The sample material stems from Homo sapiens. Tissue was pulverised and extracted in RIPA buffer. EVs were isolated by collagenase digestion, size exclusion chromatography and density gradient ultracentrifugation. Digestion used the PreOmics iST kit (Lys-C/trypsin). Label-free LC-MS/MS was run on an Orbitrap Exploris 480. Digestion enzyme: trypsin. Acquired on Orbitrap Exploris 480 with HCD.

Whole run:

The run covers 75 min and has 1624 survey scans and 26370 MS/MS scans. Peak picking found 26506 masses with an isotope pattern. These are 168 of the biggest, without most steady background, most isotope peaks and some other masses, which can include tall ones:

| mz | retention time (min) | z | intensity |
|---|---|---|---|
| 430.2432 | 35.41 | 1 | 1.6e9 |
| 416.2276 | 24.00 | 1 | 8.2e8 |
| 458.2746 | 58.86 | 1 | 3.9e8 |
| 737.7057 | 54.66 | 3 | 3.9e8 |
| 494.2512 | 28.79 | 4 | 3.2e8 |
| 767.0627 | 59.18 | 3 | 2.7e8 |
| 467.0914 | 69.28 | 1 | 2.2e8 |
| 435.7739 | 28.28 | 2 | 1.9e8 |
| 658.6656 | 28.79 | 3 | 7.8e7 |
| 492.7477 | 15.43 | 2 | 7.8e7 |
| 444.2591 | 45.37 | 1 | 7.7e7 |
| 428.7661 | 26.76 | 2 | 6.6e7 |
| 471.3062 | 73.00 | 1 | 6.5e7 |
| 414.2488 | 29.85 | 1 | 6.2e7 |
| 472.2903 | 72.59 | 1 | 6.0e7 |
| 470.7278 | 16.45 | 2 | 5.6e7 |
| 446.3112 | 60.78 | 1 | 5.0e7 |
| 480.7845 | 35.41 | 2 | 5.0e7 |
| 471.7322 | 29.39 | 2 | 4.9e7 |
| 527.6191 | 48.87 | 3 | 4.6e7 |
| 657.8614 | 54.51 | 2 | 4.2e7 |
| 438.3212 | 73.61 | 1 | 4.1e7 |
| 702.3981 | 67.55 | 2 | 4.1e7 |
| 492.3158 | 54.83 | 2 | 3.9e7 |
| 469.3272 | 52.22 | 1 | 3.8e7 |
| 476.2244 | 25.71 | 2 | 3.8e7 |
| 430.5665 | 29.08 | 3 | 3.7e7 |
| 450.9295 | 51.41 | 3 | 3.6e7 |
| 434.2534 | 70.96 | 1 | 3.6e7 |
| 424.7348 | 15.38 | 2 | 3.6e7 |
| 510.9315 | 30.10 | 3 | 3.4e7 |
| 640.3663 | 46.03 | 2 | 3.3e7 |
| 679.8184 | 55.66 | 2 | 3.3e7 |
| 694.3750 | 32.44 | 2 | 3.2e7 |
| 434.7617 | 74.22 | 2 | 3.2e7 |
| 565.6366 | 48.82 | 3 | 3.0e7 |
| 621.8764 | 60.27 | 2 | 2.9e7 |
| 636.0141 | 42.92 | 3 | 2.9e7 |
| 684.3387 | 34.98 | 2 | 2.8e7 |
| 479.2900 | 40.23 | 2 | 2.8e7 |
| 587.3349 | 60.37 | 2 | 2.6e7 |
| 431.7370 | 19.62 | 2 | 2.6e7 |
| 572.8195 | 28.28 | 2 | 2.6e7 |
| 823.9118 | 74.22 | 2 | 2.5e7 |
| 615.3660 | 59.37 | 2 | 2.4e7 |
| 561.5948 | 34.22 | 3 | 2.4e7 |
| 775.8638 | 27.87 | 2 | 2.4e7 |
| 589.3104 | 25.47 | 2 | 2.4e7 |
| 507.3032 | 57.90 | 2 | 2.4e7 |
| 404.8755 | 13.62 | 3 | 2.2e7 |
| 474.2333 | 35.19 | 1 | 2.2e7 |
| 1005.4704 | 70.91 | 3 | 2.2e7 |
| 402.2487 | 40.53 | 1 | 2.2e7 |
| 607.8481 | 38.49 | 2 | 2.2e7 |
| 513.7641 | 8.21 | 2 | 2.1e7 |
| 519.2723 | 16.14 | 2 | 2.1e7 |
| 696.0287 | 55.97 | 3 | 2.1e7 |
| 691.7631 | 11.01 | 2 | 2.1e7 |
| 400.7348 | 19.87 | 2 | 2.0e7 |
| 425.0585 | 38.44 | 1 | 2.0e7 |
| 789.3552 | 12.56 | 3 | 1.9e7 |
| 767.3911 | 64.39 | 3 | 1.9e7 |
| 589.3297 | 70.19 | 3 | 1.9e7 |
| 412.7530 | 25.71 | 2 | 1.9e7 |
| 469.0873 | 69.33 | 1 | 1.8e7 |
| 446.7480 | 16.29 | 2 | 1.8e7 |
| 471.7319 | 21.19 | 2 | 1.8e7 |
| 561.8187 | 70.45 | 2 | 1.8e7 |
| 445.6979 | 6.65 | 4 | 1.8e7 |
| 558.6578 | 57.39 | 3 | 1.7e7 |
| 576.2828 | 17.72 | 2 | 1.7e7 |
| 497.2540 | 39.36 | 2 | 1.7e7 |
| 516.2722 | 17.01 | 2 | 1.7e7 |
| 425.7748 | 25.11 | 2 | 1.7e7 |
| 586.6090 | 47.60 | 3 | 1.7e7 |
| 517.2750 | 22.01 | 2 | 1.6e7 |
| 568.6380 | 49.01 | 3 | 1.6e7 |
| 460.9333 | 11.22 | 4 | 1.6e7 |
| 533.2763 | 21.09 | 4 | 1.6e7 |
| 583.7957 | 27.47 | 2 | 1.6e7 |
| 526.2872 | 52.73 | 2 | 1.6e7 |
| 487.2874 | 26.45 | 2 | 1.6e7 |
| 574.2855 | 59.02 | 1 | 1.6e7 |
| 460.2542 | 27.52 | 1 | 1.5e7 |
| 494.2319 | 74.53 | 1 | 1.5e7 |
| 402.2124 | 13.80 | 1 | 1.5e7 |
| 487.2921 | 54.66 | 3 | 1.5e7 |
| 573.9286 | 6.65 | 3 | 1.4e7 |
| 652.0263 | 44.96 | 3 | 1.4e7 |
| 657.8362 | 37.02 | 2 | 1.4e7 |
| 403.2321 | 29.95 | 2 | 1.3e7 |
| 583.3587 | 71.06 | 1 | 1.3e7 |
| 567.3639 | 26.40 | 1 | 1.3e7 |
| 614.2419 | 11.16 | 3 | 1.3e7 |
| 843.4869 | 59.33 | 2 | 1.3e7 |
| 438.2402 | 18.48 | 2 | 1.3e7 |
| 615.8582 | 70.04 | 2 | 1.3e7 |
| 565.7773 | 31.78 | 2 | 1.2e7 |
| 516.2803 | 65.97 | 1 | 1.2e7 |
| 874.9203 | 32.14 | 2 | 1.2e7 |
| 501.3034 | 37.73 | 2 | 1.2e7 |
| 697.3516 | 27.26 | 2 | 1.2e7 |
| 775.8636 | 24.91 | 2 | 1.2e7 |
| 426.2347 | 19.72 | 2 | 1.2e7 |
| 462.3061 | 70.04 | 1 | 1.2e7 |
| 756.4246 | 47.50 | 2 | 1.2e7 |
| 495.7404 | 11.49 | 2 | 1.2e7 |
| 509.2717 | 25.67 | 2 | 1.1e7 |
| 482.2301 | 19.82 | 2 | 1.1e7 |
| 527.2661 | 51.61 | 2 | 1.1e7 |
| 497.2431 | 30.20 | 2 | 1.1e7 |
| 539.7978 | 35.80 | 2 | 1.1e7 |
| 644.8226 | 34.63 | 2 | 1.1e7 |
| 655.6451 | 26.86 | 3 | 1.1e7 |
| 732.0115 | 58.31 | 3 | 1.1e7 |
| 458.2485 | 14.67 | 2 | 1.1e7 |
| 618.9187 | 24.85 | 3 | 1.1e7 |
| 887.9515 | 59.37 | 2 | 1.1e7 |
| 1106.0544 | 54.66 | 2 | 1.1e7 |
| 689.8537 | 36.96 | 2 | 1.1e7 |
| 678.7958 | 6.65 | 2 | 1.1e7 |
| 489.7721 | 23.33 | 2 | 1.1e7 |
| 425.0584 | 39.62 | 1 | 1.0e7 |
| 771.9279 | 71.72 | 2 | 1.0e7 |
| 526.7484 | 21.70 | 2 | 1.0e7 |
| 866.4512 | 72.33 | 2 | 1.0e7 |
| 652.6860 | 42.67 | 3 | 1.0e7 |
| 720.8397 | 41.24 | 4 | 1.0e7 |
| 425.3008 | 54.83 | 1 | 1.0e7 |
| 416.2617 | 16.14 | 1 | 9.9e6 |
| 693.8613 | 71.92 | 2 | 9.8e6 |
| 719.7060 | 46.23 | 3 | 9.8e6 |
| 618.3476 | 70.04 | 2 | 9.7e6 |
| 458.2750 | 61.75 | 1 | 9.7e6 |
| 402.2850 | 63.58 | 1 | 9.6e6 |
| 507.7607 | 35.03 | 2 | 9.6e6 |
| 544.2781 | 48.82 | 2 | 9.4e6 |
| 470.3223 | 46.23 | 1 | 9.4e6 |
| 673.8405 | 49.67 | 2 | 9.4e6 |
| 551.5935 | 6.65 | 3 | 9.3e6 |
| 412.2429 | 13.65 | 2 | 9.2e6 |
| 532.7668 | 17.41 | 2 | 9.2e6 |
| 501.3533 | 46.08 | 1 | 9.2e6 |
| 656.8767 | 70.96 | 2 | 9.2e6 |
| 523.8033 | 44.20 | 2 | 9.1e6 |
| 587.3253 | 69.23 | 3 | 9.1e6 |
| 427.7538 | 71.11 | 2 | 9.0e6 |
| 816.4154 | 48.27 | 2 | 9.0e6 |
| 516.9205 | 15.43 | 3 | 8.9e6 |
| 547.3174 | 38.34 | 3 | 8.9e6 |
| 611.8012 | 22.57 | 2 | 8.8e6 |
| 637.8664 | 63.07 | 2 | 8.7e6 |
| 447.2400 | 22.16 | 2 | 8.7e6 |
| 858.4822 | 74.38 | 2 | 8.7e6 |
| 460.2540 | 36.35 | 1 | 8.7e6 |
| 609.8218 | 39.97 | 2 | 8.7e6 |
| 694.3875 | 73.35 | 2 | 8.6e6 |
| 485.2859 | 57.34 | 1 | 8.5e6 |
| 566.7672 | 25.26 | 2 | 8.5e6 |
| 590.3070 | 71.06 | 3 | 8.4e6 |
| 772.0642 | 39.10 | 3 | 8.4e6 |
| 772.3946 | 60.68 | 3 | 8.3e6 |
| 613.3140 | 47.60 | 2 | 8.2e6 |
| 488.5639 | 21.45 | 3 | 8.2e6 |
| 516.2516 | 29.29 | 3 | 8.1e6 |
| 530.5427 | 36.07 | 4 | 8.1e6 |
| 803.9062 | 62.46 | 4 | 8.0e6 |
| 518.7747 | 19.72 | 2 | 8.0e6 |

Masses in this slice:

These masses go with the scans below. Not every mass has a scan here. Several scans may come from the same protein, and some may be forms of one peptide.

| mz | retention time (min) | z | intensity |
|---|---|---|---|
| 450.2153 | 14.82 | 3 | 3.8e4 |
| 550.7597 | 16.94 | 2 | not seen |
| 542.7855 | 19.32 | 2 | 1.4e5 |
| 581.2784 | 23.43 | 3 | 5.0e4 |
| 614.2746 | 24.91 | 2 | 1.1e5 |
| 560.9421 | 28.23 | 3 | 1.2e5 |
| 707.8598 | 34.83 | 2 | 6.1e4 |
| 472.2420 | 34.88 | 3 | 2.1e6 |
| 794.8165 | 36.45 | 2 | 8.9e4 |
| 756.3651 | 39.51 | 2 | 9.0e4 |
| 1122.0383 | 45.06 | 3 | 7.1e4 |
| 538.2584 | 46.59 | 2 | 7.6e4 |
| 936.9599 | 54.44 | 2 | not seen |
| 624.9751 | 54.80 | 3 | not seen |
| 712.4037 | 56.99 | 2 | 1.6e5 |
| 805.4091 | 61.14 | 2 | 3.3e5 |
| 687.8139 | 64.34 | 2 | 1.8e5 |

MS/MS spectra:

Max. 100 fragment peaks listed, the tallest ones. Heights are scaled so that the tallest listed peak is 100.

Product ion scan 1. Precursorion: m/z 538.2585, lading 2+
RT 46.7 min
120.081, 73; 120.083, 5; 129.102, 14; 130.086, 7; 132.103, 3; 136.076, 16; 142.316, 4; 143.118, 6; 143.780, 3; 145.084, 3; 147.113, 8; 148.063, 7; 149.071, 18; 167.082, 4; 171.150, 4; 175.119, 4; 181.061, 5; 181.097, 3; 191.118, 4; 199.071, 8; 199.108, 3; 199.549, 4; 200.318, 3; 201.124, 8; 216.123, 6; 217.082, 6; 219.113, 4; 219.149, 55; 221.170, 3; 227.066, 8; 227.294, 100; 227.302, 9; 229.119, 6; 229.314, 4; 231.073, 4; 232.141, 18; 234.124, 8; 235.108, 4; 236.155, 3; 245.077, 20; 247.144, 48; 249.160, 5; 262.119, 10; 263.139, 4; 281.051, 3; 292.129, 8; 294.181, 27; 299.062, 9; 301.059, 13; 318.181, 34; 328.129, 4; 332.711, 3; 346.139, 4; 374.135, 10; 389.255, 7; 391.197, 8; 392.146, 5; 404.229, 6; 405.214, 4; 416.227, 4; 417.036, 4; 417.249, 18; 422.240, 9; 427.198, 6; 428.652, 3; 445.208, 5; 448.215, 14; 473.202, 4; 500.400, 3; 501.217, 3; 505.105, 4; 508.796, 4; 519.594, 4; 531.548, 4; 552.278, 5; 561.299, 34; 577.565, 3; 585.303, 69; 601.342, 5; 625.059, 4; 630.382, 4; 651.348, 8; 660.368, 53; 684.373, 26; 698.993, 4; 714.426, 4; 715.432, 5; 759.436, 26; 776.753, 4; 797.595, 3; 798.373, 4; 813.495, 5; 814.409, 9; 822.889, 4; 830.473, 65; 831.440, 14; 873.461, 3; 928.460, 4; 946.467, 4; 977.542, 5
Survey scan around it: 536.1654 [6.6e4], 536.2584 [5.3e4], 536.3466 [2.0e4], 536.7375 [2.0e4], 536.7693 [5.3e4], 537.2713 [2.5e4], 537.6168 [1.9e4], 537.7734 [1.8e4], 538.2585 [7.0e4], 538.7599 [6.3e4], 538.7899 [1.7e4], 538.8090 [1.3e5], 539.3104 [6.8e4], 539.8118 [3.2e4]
Call: EDFVYQFK - confident, 99%
Source protein: HLA class II histocompatibility antigen, DQ beta 1 chain (HLA-DQB1, P01920)
Identified fragments:
imm(F)	120.081
y1-H2O	129.102
y1-NH3	130.086
imm(Y)	136.076
y1	147.113
a2	217.082
b2-H2O	227.066
b2	245.077
y2	294.181
b3-H2O	374.135
VYQ internal	391.197
b3	392.146
y3-H2O	404.229
y3-NH3	405.214
y6++	416.227
y3	422.240
b4-H2O	473.202
y4	585.303
y5	684.373
y6-NH3	814.409
y6	831.440
y7-H2O	928.460
y7	946.467

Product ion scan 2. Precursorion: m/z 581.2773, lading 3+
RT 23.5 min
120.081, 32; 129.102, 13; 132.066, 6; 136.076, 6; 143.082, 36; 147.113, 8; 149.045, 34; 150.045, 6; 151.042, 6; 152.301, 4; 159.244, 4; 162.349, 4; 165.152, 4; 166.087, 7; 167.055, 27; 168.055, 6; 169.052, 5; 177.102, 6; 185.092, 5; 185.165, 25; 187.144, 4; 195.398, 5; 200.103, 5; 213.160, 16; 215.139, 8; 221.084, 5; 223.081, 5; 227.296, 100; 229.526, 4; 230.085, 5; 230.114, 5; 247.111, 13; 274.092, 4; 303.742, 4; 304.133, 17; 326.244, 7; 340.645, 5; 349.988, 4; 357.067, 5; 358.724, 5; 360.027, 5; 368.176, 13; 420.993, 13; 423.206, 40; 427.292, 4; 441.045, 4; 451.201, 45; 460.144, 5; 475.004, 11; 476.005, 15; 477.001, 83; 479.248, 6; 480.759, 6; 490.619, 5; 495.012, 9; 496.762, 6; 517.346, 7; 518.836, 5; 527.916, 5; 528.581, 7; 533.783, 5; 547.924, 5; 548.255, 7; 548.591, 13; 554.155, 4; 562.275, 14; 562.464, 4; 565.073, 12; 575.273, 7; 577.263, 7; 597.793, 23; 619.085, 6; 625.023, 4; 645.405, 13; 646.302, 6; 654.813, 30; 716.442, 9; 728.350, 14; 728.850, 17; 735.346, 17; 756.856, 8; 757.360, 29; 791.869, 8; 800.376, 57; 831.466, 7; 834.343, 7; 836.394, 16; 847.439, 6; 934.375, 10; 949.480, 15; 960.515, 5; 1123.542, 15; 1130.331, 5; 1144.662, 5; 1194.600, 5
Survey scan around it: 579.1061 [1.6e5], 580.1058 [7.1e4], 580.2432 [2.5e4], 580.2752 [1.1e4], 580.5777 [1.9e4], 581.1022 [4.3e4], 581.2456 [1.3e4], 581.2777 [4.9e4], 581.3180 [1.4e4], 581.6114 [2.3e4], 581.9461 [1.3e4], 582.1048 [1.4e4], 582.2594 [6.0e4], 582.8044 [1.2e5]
Call: AASGFNAM(diox)EDAQTLRK - fairly confident, 90%
Source protein: Annexin A4 (ANXA4, P09525)
Identified fragments:
imm(F)	120.081
y1-H2O	129.102
b2	143.082
y1	147.113
b3	230.114
y6++	358.724
y8++	480.759
y4	517.346
y9++	562.275
p-H2O+++	575.273
y10++	597.793
y5	645.405
y11-NH3++	646.302
y11++	654.813
y6	716.442
y12++	728.350
y12++ M+1	728.850
y13++	756.856
y14-NH3++	791.869
y14++	800.376
y7	831.466
y8	960.515
y9	1123.542

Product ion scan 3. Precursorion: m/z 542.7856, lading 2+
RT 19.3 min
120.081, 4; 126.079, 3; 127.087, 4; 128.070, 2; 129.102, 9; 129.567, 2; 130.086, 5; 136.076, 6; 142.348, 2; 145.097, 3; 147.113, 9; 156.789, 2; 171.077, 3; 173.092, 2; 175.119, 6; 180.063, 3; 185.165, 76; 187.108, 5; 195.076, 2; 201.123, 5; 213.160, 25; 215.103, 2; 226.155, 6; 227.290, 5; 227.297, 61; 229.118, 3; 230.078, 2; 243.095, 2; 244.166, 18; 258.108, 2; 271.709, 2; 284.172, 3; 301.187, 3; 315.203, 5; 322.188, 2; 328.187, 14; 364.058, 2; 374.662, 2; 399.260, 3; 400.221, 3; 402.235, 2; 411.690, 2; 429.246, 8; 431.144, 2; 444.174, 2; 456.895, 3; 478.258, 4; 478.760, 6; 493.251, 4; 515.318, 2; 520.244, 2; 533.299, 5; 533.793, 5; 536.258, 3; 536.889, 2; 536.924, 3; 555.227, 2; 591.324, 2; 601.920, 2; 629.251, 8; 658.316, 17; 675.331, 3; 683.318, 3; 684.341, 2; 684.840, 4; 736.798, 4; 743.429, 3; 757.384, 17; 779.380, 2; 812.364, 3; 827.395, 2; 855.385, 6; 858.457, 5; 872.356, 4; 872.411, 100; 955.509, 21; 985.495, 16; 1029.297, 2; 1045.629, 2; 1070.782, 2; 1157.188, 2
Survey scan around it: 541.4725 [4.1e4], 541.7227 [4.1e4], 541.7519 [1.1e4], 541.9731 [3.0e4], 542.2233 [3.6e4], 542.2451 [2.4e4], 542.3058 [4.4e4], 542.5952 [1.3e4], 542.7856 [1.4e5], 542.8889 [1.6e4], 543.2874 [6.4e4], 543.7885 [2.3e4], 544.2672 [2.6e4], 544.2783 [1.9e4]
Call: VLDVNDNAPK - confident, 99%
Source protein: Cadherin-11 (CDH11, P55287)
Identified fragments:
y1-H2O	129.102
y1-NH3	130.086
y1	147.113
a2	185.165
DV-CO internal	187.108
LD-CO internal	201.123
b2	213.160
DV internal	215.103
LD internal	229.118
ND internal	230.078
y2	244.166
y3	315.203
b3	328.187
y4	429.246
DVND internal	444.174
y9++	493.251
y6	658.316
y7	757.384
y8-NH3	855.385
y8	872.411
y9	985.495
Further peaks fit a co-eluting peptide: KPDIDITGPK [z=2] - b2 226.155, y3 301.187, y4 402.235, y5 515.318, y7 743.429, y8 858.457, y9 955.509

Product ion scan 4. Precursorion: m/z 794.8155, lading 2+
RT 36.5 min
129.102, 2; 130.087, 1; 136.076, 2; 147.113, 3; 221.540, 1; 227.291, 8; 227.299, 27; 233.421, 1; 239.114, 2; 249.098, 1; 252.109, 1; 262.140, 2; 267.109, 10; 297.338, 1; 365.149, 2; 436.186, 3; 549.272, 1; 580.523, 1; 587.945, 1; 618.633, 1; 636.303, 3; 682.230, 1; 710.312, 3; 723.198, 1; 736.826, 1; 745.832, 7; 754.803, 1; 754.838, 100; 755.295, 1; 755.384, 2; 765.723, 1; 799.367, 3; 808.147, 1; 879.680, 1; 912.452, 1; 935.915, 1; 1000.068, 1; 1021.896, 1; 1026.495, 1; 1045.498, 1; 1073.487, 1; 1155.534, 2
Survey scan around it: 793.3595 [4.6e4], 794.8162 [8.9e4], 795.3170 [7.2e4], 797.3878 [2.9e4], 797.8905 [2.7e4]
Call: no confident match

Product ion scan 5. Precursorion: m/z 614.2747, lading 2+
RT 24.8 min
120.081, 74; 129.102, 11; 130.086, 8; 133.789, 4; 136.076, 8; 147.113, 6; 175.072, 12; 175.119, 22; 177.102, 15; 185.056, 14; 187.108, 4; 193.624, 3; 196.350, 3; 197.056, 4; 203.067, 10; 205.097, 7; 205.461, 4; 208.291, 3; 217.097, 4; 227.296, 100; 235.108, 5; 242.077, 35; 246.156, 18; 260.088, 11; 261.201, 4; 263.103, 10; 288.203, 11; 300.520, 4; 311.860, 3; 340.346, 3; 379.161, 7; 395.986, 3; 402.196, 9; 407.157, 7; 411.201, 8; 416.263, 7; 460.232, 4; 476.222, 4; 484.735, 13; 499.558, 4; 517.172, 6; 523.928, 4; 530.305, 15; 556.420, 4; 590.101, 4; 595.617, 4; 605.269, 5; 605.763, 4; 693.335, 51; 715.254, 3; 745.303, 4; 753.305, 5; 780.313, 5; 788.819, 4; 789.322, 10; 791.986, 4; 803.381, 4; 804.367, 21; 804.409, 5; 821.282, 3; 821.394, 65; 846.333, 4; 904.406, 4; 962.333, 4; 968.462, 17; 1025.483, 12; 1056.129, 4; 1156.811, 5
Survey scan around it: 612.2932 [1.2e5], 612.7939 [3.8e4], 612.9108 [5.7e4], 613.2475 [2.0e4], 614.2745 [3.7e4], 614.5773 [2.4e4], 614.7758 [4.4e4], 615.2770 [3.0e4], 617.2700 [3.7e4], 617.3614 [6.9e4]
Call: DSGFQM(diox)NQLR - fairly confident, 90%
Source protein: Serotransferrin (TF, P02787)
Identified fragments:
imm(F)	120.081
a2	175.072
y1	175.119
GF-CO internal	177.102
b2-H2O	185.056
b2	203.067
GF internal	205.097
b3-H2O	242.077
b3	260.088
y2	288.203
a4	379.161
b4	407.157
y6++	411.201
y3	416.263
y7-NH3++	476.222
y7++	484.735
y4	530.305
p-H2O++	605.269
p-NH3++	605.763
y5	693.335
y6-NH3	804.367
y6	821.394
y7	968.462
y8	1025.483

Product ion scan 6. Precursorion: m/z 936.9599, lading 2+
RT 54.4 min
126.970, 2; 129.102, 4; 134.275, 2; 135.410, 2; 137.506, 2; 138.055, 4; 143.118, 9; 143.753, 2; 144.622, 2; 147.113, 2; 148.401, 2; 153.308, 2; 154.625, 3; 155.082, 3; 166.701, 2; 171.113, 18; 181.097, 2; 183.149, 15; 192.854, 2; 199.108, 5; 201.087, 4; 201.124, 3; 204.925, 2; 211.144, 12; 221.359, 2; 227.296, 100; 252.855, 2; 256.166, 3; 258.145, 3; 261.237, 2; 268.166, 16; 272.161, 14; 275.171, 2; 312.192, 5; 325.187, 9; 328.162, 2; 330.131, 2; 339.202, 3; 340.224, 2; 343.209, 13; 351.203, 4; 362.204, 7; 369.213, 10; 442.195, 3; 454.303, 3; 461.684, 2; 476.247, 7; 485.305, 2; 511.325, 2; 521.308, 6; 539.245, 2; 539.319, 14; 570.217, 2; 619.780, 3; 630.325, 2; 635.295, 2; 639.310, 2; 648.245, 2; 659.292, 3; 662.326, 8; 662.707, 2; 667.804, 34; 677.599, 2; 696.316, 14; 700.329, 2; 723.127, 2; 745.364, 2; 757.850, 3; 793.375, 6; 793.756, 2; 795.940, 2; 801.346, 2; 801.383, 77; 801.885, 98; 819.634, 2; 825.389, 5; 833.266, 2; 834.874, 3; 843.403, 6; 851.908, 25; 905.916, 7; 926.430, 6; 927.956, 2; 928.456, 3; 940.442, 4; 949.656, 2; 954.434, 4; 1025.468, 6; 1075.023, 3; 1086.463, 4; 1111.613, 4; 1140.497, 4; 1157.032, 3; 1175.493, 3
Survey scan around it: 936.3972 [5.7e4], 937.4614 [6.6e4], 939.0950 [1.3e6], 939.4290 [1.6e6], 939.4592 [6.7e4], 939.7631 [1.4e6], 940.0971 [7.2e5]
Call: AVTPLGPPDAEYWNSQK - confident, 99%
Source protein: HLA class II histocompatibility antigen, DQ beta 1 chain (HLA-DQB1, P01920)
Identified fragments:
y1-H2O	129.102
a2	143.118
y1	147.113
GP internal	155.082
b2	171.113
TP-H2O internal	181.097
PL-CO internal	183.149
TP internal	199.108
AE internal	201.087
VT internal	201.124
PL internal	211.144
y2-NH3	258.145
PLG internal	268.166
b3	272.161
y2	275.171
TPL internal	312.192
b4-H2O	351.203
y3	362.204
b4	369.213
y4	476.247
a6	511.325
b6-H2O	521.308
b6	539.319
y11-NH3++	659.292
y5	662.326
y11++	667.804
y12++	696.316
y14++	801.383
y14++ M+1	801.885
y6	825.389
y15++	851.908
p-H2O++	927.956
p-H2O++ M+1	928.456
y7	954.434
y8	1025.468
y9	1140.497

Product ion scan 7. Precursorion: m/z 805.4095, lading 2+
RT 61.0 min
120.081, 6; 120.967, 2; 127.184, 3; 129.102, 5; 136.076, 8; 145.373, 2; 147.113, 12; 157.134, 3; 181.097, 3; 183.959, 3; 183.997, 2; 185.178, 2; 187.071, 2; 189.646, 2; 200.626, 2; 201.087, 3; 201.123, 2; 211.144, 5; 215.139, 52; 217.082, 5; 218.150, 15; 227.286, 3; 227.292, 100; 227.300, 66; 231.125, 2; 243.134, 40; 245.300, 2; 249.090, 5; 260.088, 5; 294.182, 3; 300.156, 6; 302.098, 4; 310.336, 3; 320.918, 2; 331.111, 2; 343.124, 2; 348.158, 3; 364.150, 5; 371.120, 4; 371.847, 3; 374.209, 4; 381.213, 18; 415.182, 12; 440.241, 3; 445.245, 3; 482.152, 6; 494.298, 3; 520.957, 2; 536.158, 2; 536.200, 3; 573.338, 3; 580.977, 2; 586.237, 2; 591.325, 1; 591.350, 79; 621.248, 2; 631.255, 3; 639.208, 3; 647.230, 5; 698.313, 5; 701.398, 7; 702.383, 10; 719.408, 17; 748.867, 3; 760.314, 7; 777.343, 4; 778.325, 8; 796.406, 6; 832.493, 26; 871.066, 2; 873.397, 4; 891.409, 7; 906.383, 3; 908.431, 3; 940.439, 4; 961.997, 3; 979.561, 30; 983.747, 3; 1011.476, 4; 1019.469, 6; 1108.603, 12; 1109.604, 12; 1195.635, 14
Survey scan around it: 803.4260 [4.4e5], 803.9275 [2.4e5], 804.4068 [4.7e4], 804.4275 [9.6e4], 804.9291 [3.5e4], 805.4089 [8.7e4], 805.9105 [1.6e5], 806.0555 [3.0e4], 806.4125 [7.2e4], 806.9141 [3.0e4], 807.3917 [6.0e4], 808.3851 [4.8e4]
Call: LEGDSEFLQPLYAK - confident, 99%
Source protein: Delta-sarcoglycan (SGCD, Q92629)
Identified fragments:
imm(F)	120.081
y1-H2O	129.102
imm(Y)	136.076
y1	147.113
EG internal	187.071
y2-NH3	201.123
PL internal	211.144
a2	215.139
SE internal	217.082
y2	218.150
b2	243.134
GDS internal	260.088
b3	300.156
EGD internal	302.098
SEF internal	364.150
PLY internal	374.209
y3	381.213
b4	415.182
PLYA internal	445.245
y4	494.298
y5	591.350
b6	631.255
y6-NH3	702.383
y6	719.408
y13++	748.867
b7-H2O	760.314
b7	778.325
p-H2O++	796.406
y7	832.493
b8-H2O	873.397
b8	891.409
y8	979.561
b9	1019.469
y9	1108.603
y9 M+1	1109.604
y10	1195.635

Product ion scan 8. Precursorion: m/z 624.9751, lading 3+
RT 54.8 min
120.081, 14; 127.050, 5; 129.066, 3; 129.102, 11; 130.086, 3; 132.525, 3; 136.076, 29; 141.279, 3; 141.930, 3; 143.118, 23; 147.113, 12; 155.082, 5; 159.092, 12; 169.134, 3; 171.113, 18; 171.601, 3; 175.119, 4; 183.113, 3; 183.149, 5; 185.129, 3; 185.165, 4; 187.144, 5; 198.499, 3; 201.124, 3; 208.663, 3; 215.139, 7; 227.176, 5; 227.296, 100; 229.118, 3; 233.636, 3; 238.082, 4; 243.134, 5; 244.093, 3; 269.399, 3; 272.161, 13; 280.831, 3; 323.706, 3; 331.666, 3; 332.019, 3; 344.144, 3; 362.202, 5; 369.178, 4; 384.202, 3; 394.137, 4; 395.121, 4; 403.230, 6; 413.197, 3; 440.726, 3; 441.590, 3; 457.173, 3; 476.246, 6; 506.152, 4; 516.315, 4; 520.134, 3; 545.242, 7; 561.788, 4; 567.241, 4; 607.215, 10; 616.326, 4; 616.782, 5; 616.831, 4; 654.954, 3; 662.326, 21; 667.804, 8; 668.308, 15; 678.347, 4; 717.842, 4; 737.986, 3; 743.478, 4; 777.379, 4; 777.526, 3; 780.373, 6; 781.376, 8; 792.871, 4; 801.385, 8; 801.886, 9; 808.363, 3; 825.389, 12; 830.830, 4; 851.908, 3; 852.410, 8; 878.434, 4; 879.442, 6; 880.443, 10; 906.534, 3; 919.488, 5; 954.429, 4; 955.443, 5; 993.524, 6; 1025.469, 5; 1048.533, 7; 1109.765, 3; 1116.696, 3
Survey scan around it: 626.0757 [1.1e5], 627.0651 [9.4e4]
The same neutral mass as scan 6, at another charge and at about the same time. Recurring here: that scan's y4, y5, y6, y7, y8, y11++, y14++ and y15++.
Call: AVTPLGPPDAEYWNSQK - confident, 99%
Source protein: HLA class II histocompatibility antigen, DQ beta 1 chain (HLA-DQB1, P01920)
Identified fragments:
y1-H2O	129.102
y1-NH3	130.086
imm(Y)	136.076
a2	143.118
y1	147.113
imm(W)	159.092
b2	171.113
b3	272.161
y5++	331.666
y3	362.202
y6++	413.197
y4	476.246
y5	662.326
y11++	667.804
y14-NH3++	792.871
y14++	801.385
y14++ M+1	801.886
y6-NH3	808.363
y6	825.389
y15++	851.908
b10	919.488
y7	954.429
y8	1025.469
b11	1048.533

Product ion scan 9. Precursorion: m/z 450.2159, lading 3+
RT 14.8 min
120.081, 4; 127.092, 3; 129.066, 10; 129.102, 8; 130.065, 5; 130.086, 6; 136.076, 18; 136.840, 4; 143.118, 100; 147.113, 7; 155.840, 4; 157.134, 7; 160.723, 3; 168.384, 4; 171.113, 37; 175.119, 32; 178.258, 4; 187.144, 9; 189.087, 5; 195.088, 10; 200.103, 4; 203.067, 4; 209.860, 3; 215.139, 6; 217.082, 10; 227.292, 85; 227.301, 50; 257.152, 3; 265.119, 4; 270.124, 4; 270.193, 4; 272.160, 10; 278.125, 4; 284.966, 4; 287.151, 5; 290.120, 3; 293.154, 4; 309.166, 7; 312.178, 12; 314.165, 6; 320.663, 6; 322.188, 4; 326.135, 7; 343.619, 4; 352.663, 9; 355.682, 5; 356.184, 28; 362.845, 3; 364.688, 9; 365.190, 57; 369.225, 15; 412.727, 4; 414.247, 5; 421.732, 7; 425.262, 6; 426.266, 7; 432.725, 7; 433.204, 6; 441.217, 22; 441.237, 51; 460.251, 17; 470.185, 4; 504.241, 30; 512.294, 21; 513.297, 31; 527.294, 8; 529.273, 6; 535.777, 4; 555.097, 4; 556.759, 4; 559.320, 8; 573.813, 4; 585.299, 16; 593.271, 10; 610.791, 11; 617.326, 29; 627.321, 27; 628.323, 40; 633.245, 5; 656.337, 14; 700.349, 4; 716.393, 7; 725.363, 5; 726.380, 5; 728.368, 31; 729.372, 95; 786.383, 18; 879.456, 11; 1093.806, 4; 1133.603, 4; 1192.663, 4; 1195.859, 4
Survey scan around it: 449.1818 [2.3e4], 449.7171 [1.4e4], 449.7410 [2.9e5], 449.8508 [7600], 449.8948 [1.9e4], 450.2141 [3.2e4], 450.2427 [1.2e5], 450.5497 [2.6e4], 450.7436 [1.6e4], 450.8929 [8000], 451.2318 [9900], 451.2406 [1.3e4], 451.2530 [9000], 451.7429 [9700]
Call: GAM(ox)GHYVLAERE - fairly confident, 90%
Source protein: Hereditary hemochromatosis protein (HFE, Q30201)
Identified fragments:
b2	129.066
imm(Y)	136.076
y5++	309.166
y3	433.204
b5	470.185
y4	504.241
y10++	610.791
y5	617.326
b6	633.245
y6	716.393
y7	879.456

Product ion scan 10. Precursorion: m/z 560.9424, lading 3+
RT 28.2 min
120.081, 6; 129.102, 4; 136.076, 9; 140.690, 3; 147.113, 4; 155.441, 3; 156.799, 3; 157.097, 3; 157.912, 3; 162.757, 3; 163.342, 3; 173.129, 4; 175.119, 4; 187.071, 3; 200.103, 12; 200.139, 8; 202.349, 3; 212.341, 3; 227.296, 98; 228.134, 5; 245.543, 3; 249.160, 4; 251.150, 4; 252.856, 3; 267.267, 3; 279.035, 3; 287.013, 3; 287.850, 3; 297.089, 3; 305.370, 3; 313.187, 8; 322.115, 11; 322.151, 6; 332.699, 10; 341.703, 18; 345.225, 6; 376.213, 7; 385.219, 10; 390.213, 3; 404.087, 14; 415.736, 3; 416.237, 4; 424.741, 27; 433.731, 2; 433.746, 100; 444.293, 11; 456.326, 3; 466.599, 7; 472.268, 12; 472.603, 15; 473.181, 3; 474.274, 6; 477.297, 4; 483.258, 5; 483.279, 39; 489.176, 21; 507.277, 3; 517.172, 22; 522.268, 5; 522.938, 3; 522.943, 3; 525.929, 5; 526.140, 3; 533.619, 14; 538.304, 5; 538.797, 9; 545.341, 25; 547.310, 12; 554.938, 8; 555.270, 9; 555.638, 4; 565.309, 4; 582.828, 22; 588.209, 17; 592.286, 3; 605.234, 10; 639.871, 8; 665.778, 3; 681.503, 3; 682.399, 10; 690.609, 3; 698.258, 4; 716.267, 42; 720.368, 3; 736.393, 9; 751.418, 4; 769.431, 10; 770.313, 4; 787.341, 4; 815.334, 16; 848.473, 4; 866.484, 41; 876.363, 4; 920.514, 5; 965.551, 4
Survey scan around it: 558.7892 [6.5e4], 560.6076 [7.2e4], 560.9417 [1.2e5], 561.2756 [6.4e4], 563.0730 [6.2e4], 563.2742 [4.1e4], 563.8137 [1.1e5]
Call: DC(triox)HLAQVPSHTVVAR - fairly confident, 85% / other - doubtful, 15%
Source protein: Serotransferrin (TF, P02787)
Identified fragments:
y1	175.119
AQ internal	200.103
QV-CO internal	200.139
QV internal	228.134
HL internal	251.150
LAQ internal	313.187
PSH internal	322.151
y6-H2O++	332.699
y6++	341.703
y3	345.225
y7-H2O++	376.213
y7++	385.219
b3	404.087
y8-H2O++	424.741
y8++	433.746
y4	444.293
y13+++	472.268
y13+++ M+1	472.603
C(triox)HLA internal	473.181
y9-H2O++	474.274
y9++	483.279
a4	489.176
b4	517.172
PSHTV internal	522.268
y10-H2O++	538.304
y10-NH3++	538.797
y5	545.341
y10++	547.310
p-H2O+++	554.938
p-NH3+++	555.270
y11++	582.828
b5	588.209
y6	682.399
b6-H2O	698.258
b6	716.267
y7-H2O	751.418
y7	769.431
a7	787.341
b7	815.334
y8-H2O	848.473
y8	866.484
y9	965.551

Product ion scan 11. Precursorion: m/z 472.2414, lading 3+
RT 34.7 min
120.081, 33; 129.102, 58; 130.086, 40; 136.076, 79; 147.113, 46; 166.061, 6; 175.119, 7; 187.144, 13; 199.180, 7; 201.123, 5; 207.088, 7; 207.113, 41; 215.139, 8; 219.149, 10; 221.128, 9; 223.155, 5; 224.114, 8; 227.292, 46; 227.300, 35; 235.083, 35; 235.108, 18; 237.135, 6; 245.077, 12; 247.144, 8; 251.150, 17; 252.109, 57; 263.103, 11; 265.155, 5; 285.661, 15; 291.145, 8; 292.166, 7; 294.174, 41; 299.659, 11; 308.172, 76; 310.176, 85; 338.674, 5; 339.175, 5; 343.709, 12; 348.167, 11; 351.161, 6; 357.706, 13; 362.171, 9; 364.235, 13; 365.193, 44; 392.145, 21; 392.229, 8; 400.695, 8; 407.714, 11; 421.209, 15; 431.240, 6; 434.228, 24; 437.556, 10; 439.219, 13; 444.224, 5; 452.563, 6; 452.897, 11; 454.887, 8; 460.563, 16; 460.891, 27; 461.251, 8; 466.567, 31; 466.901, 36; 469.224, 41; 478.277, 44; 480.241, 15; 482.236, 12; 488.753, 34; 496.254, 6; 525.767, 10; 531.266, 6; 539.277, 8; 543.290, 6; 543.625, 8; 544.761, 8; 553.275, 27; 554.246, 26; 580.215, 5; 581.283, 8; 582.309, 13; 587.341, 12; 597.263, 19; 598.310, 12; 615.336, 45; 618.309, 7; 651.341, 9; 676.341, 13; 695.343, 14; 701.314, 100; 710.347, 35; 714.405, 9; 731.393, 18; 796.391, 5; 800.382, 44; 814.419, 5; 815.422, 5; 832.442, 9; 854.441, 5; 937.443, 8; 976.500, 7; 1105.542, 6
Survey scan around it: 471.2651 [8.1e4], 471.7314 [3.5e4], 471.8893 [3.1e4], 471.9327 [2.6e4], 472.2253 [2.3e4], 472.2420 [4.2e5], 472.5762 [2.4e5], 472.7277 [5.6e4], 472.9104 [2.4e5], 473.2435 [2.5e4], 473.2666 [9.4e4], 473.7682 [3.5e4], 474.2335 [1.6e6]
Call: NHLLHVFDEYK - confident, 99%
Source protein: Annexin A4 (ANXA4, P09525)
Identified fragments:
imm(F)	120.081
y1-H2O	129.102
y1-NH3	130.086
imm(Y)	136.076
y1	147.113
VF-CO internal	219.149
HL-CO internal	223.155
a2	224.114
b2-NH3	235.083
FD-CO internal	235.108
HV internal	237.135
DE internal	245.077
VF internal	247.144
HL internal	251.150
b2	252.109
FD internal	263.103
y2-H2O	292.166
b5-NH3++	299.659
b5++	308.172
y2	310.176
b3-NH3	348.167
y5++	351.161
b6++	357.706
VFD internal	362.171
HLL internal	364.235
b3	365.193
FDE internal	392.145
y6++	400.695
y3-H2O	421.209
b7++	431.240
y10+++	434.228
y3	439.219
b4-NH3	461.251
p-NH3+++	466.567
p-NH3+++ M+1	466.901
y7++	469.224
b4	478.277
b8-NH3++	480.241
b8++	488.753
y8++	525.767
b9-NH3++	544.761
b9++	553.275
y4	554.246
y9++	582.309
a5	587.341
b5-NH3	598.310
b5	615.336
y5	701.314
b6	714.405
y6	800.382
y7	937.443
b8	976.500
b9	1105.542

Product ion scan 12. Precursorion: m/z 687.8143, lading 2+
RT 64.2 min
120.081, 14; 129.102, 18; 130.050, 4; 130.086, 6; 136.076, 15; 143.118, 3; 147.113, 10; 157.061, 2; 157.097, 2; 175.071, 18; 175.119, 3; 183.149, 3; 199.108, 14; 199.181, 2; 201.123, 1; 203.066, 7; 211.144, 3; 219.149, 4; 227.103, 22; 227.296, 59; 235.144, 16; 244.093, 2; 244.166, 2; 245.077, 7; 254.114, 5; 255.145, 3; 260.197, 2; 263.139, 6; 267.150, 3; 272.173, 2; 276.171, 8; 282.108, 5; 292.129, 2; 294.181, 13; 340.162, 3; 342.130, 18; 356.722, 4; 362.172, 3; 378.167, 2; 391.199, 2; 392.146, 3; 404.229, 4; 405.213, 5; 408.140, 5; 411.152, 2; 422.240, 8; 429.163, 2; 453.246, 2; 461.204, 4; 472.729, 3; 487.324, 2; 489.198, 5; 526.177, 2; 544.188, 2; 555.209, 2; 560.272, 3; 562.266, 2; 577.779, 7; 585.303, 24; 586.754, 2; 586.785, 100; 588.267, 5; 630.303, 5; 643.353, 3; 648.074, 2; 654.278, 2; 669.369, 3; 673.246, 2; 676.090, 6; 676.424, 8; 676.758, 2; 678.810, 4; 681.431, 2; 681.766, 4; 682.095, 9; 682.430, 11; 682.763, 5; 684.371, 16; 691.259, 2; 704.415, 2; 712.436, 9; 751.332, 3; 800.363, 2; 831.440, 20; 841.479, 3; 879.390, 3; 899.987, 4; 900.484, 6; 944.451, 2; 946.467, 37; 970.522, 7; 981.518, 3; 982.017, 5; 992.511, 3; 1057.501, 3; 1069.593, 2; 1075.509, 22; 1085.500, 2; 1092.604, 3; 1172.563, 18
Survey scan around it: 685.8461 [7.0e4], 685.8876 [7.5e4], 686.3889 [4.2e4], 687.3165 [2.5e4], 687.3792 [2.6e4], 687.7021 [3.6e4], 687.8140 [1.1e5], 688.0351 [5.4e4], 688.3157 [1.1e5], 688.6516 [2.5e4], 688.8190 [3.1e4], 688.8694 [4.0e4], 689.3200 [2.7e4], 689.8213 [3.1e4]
Against scan 1, this peptide measures about 299.11 Da heavier. Recurring here: that scan's y1, y2, y3, y4, y5, y6 and y7. Moved by the same mass: that scan's b2 to 544.188 (b5 here), b3 to 691.259 (b6 here).
Call: DSPEDFVYQFK - confident, 99%
Source protein: HLA class II histocompatibility antigen, DQ beta 1 chain (HLA-DQB1, P01920)
Identified fragments:
imm(F)	120.081
y1-H2O	129.102
y1-NH3	130.086
imm(Y)	136.076
y1	147.113
a2	175.071
PE-CO internal	199.108
b2	203.066
PE internal	227.103
VY-CO internal	235.144
ED internal	245.077
VY internal	263.139
y2-H2O	276.171
b3-H2O	282.108
YQ internal	292.129
y2	294.181
PED internal	342.130
DFV internal	362.172
VYQ internal	391.199
EDF internal	392.146
y3-H2O	404.229
y3-NH3	405.213
b4-H2O	411.152
y3	422.240
b4	429.163
PEDF internal	489.198
b5-H2O	526.177
b5	544.188
y9-H2O++	577.779
y4	585.303
y9++	586.785
PEDFV internal	588.267
y10++	630.303
b6-H2O	673.246
p-H2O++	678.810
y5	684.371
b6	691.259
PEDFVY internal	751.332
y6	831.440
y7	946.467
y8-H2O	1057.501
y8	1075.509
y9	1172.563

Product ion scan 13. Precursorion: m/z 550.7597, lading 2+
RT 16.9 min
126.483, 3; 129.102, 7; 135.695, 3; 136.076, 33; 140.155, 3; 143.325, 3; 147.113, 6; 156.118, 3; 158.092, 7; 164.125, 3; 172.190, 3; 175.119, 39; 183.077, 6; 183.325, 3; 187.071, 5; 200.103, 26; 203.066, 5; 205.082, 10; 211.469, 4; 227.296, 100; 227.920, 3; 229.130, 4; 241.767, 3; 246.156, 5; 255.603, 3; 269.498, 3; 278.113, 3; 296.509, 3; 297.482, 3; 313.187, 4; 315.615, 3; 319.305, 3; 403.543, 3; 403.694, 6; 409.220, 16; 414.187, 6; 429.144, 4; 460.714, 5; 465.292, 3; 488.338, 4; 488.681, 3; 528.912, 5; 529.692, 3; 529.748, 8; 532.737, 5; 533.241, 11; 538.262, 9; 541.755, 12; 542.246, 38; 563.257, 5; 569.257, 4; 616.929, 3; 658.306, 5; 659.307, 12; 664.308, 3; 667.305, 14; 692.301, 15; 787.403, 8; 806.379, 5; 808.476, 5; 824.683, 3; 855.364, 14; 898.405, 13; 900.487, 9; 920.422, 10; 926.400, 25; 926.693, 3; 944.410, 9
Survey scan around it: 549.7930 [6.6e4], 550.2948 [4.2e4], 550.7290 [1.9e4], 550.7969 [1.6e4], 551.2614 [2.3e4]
Call: YNREEYAR - confident, 99%
Source protein: HLA class II histocompatibility antigen, DQ beta 1 chain (HLA-DQB1, P01920)
Identified fragments:
imm(Y)	136.076
y1-NH3	158.092
y1	175.119
y2-NH3	229.130
y2	246.156
b2	278.113
y6-NH3++	403.694
y3	409.220
y7-NH3++	460.714
y4	538.262
p-H2O++	541.755
p-NH3++	542.246
b4	563.257
a5	664.308
y5	667.305
b5	692.301
y6-NH3	806.379
b6	855.364
a7	898.405
y7-NH3	920.422
b7	926.400

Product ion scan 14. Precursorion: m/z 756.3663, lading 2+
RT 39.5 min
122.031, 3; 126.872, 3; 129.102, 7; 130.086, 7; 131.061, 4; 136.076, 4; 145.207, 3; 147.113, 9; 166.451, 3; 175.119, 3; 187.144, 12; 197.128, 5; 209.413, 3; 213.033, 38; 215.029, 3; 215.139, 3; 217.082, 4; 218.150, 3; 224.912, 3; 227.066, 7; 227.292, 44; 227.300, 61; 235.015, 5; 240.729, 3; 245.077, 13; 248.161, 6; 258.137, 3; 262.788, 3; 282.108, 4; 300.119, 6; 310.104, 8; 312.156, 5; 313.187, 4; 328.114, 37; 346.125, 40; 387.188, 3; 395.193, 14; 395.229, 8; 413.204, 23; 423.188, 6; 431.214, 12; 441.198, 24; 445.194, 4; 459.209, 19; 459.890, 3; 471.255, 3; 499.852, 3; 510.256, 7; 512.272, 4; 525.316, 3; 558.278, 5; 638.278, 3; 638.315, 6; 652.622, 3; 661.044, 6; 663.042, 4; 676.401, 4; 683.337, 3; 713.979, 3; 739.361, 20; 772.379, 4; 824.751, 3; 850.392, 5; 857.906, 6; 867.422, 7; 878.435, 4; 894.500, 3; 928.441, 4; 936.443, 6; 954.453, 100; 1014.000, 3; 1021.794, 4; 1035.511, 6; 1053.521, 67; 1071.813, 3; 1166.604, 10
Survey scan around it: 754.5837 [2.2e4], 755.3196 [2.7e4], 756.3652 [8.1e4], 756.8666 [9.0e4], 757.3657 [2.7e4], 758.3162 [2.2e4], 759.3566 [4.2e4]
Call: EDTIVSQTQDFTK - confident, 99%
Source protein: Platelet endothelial cell adhesion molecule (PECAM1, P16284)
Identified fragments:
y1-H2O	129.102
y1-NH3	130.086
y1	147.113
TI-CO internal	187.144
TI-H2O internal	197.128
TI internal	215.139
a2	217.082
b2-H2O	227.066
b2	245.077
y2	248.161
b3-H2O	328.114
b3	346.125
y3	395.229
a4	431.214
b4-H2O	441.198
b4	459.209
y4	510.256
b5	558.278
y5	638.315
y12-NH3++	683.337
y6	739.361
y7-NH3	850.392
y7	867.422
y8-H2O	936.443
y8	954.453
y9-H2O	1035.511
y9	1053.521
y10	1166.604

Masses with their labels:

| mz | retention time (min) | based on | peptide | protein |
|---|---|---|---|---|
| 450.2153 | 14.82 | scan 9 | GAM(ox)GHYVLAERE | HFE |
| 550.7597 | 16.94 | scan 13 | YNREEYAR | HLA-DQB1 |
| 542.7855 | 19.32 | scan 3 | VLDVNDNAPK | CDH11 |
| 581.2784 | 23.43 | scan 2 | AASGFNAM(diox)EDAQTLRK | ANXA4 |
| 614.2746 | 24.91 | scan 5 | DSGFQM(diox)NQLR | TF |
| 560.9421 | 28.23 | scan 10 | DC(triox)HLAQVPSHTVVAR | TF |
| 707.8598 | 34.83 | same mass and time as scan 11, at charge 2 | NHLLHVFDEYK | ANXA4 |
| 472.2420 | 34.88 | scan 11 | NHLLHVFDEYK | ANXA4 |
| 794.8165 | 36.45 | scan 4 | unlabelled | - |
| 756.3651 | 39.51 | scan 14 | EDTIVSQTQDFTK | PECAM1 |
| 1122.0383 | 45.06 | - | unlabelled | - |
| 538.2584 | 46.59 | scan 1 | EDFVYQFK | HLA-DQB1 |
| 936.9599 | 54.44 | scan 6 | AVTPLGPPDAEYWNSQK | HLA-DQB1 |
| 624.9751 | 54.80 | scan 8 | AVTPLGPPDAEYWNSQK | HLA-DQB1 |
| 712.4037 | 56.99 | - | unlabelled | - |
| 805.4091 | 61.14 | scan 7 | LEGDSEFLQPLYAK | SGCD |
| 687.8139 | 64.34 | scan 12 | DSPEDFVYQFK | HLA-DQB1 |

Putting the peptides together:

- Scans 1, 6, 8, 12 and 13: 4 peptides of HLA class II histocompatibility antigen, DQ beta 1 chain (HLA-DQB1, P01920). These scans cover residues 34-44, 64-71 and 81-97 of its 261 residues.
- Scans 2 and 11: 2 peptides of Annexin A4 (ANXA4, P09525). These scans cover residues 10-25 and 203-213 of its 319 residues.
- Scans 5 and 10: 2 peptides of Serotransferrin (TF, P02787). These scans cover residues 123-132 and 259-273 of its 698 residues.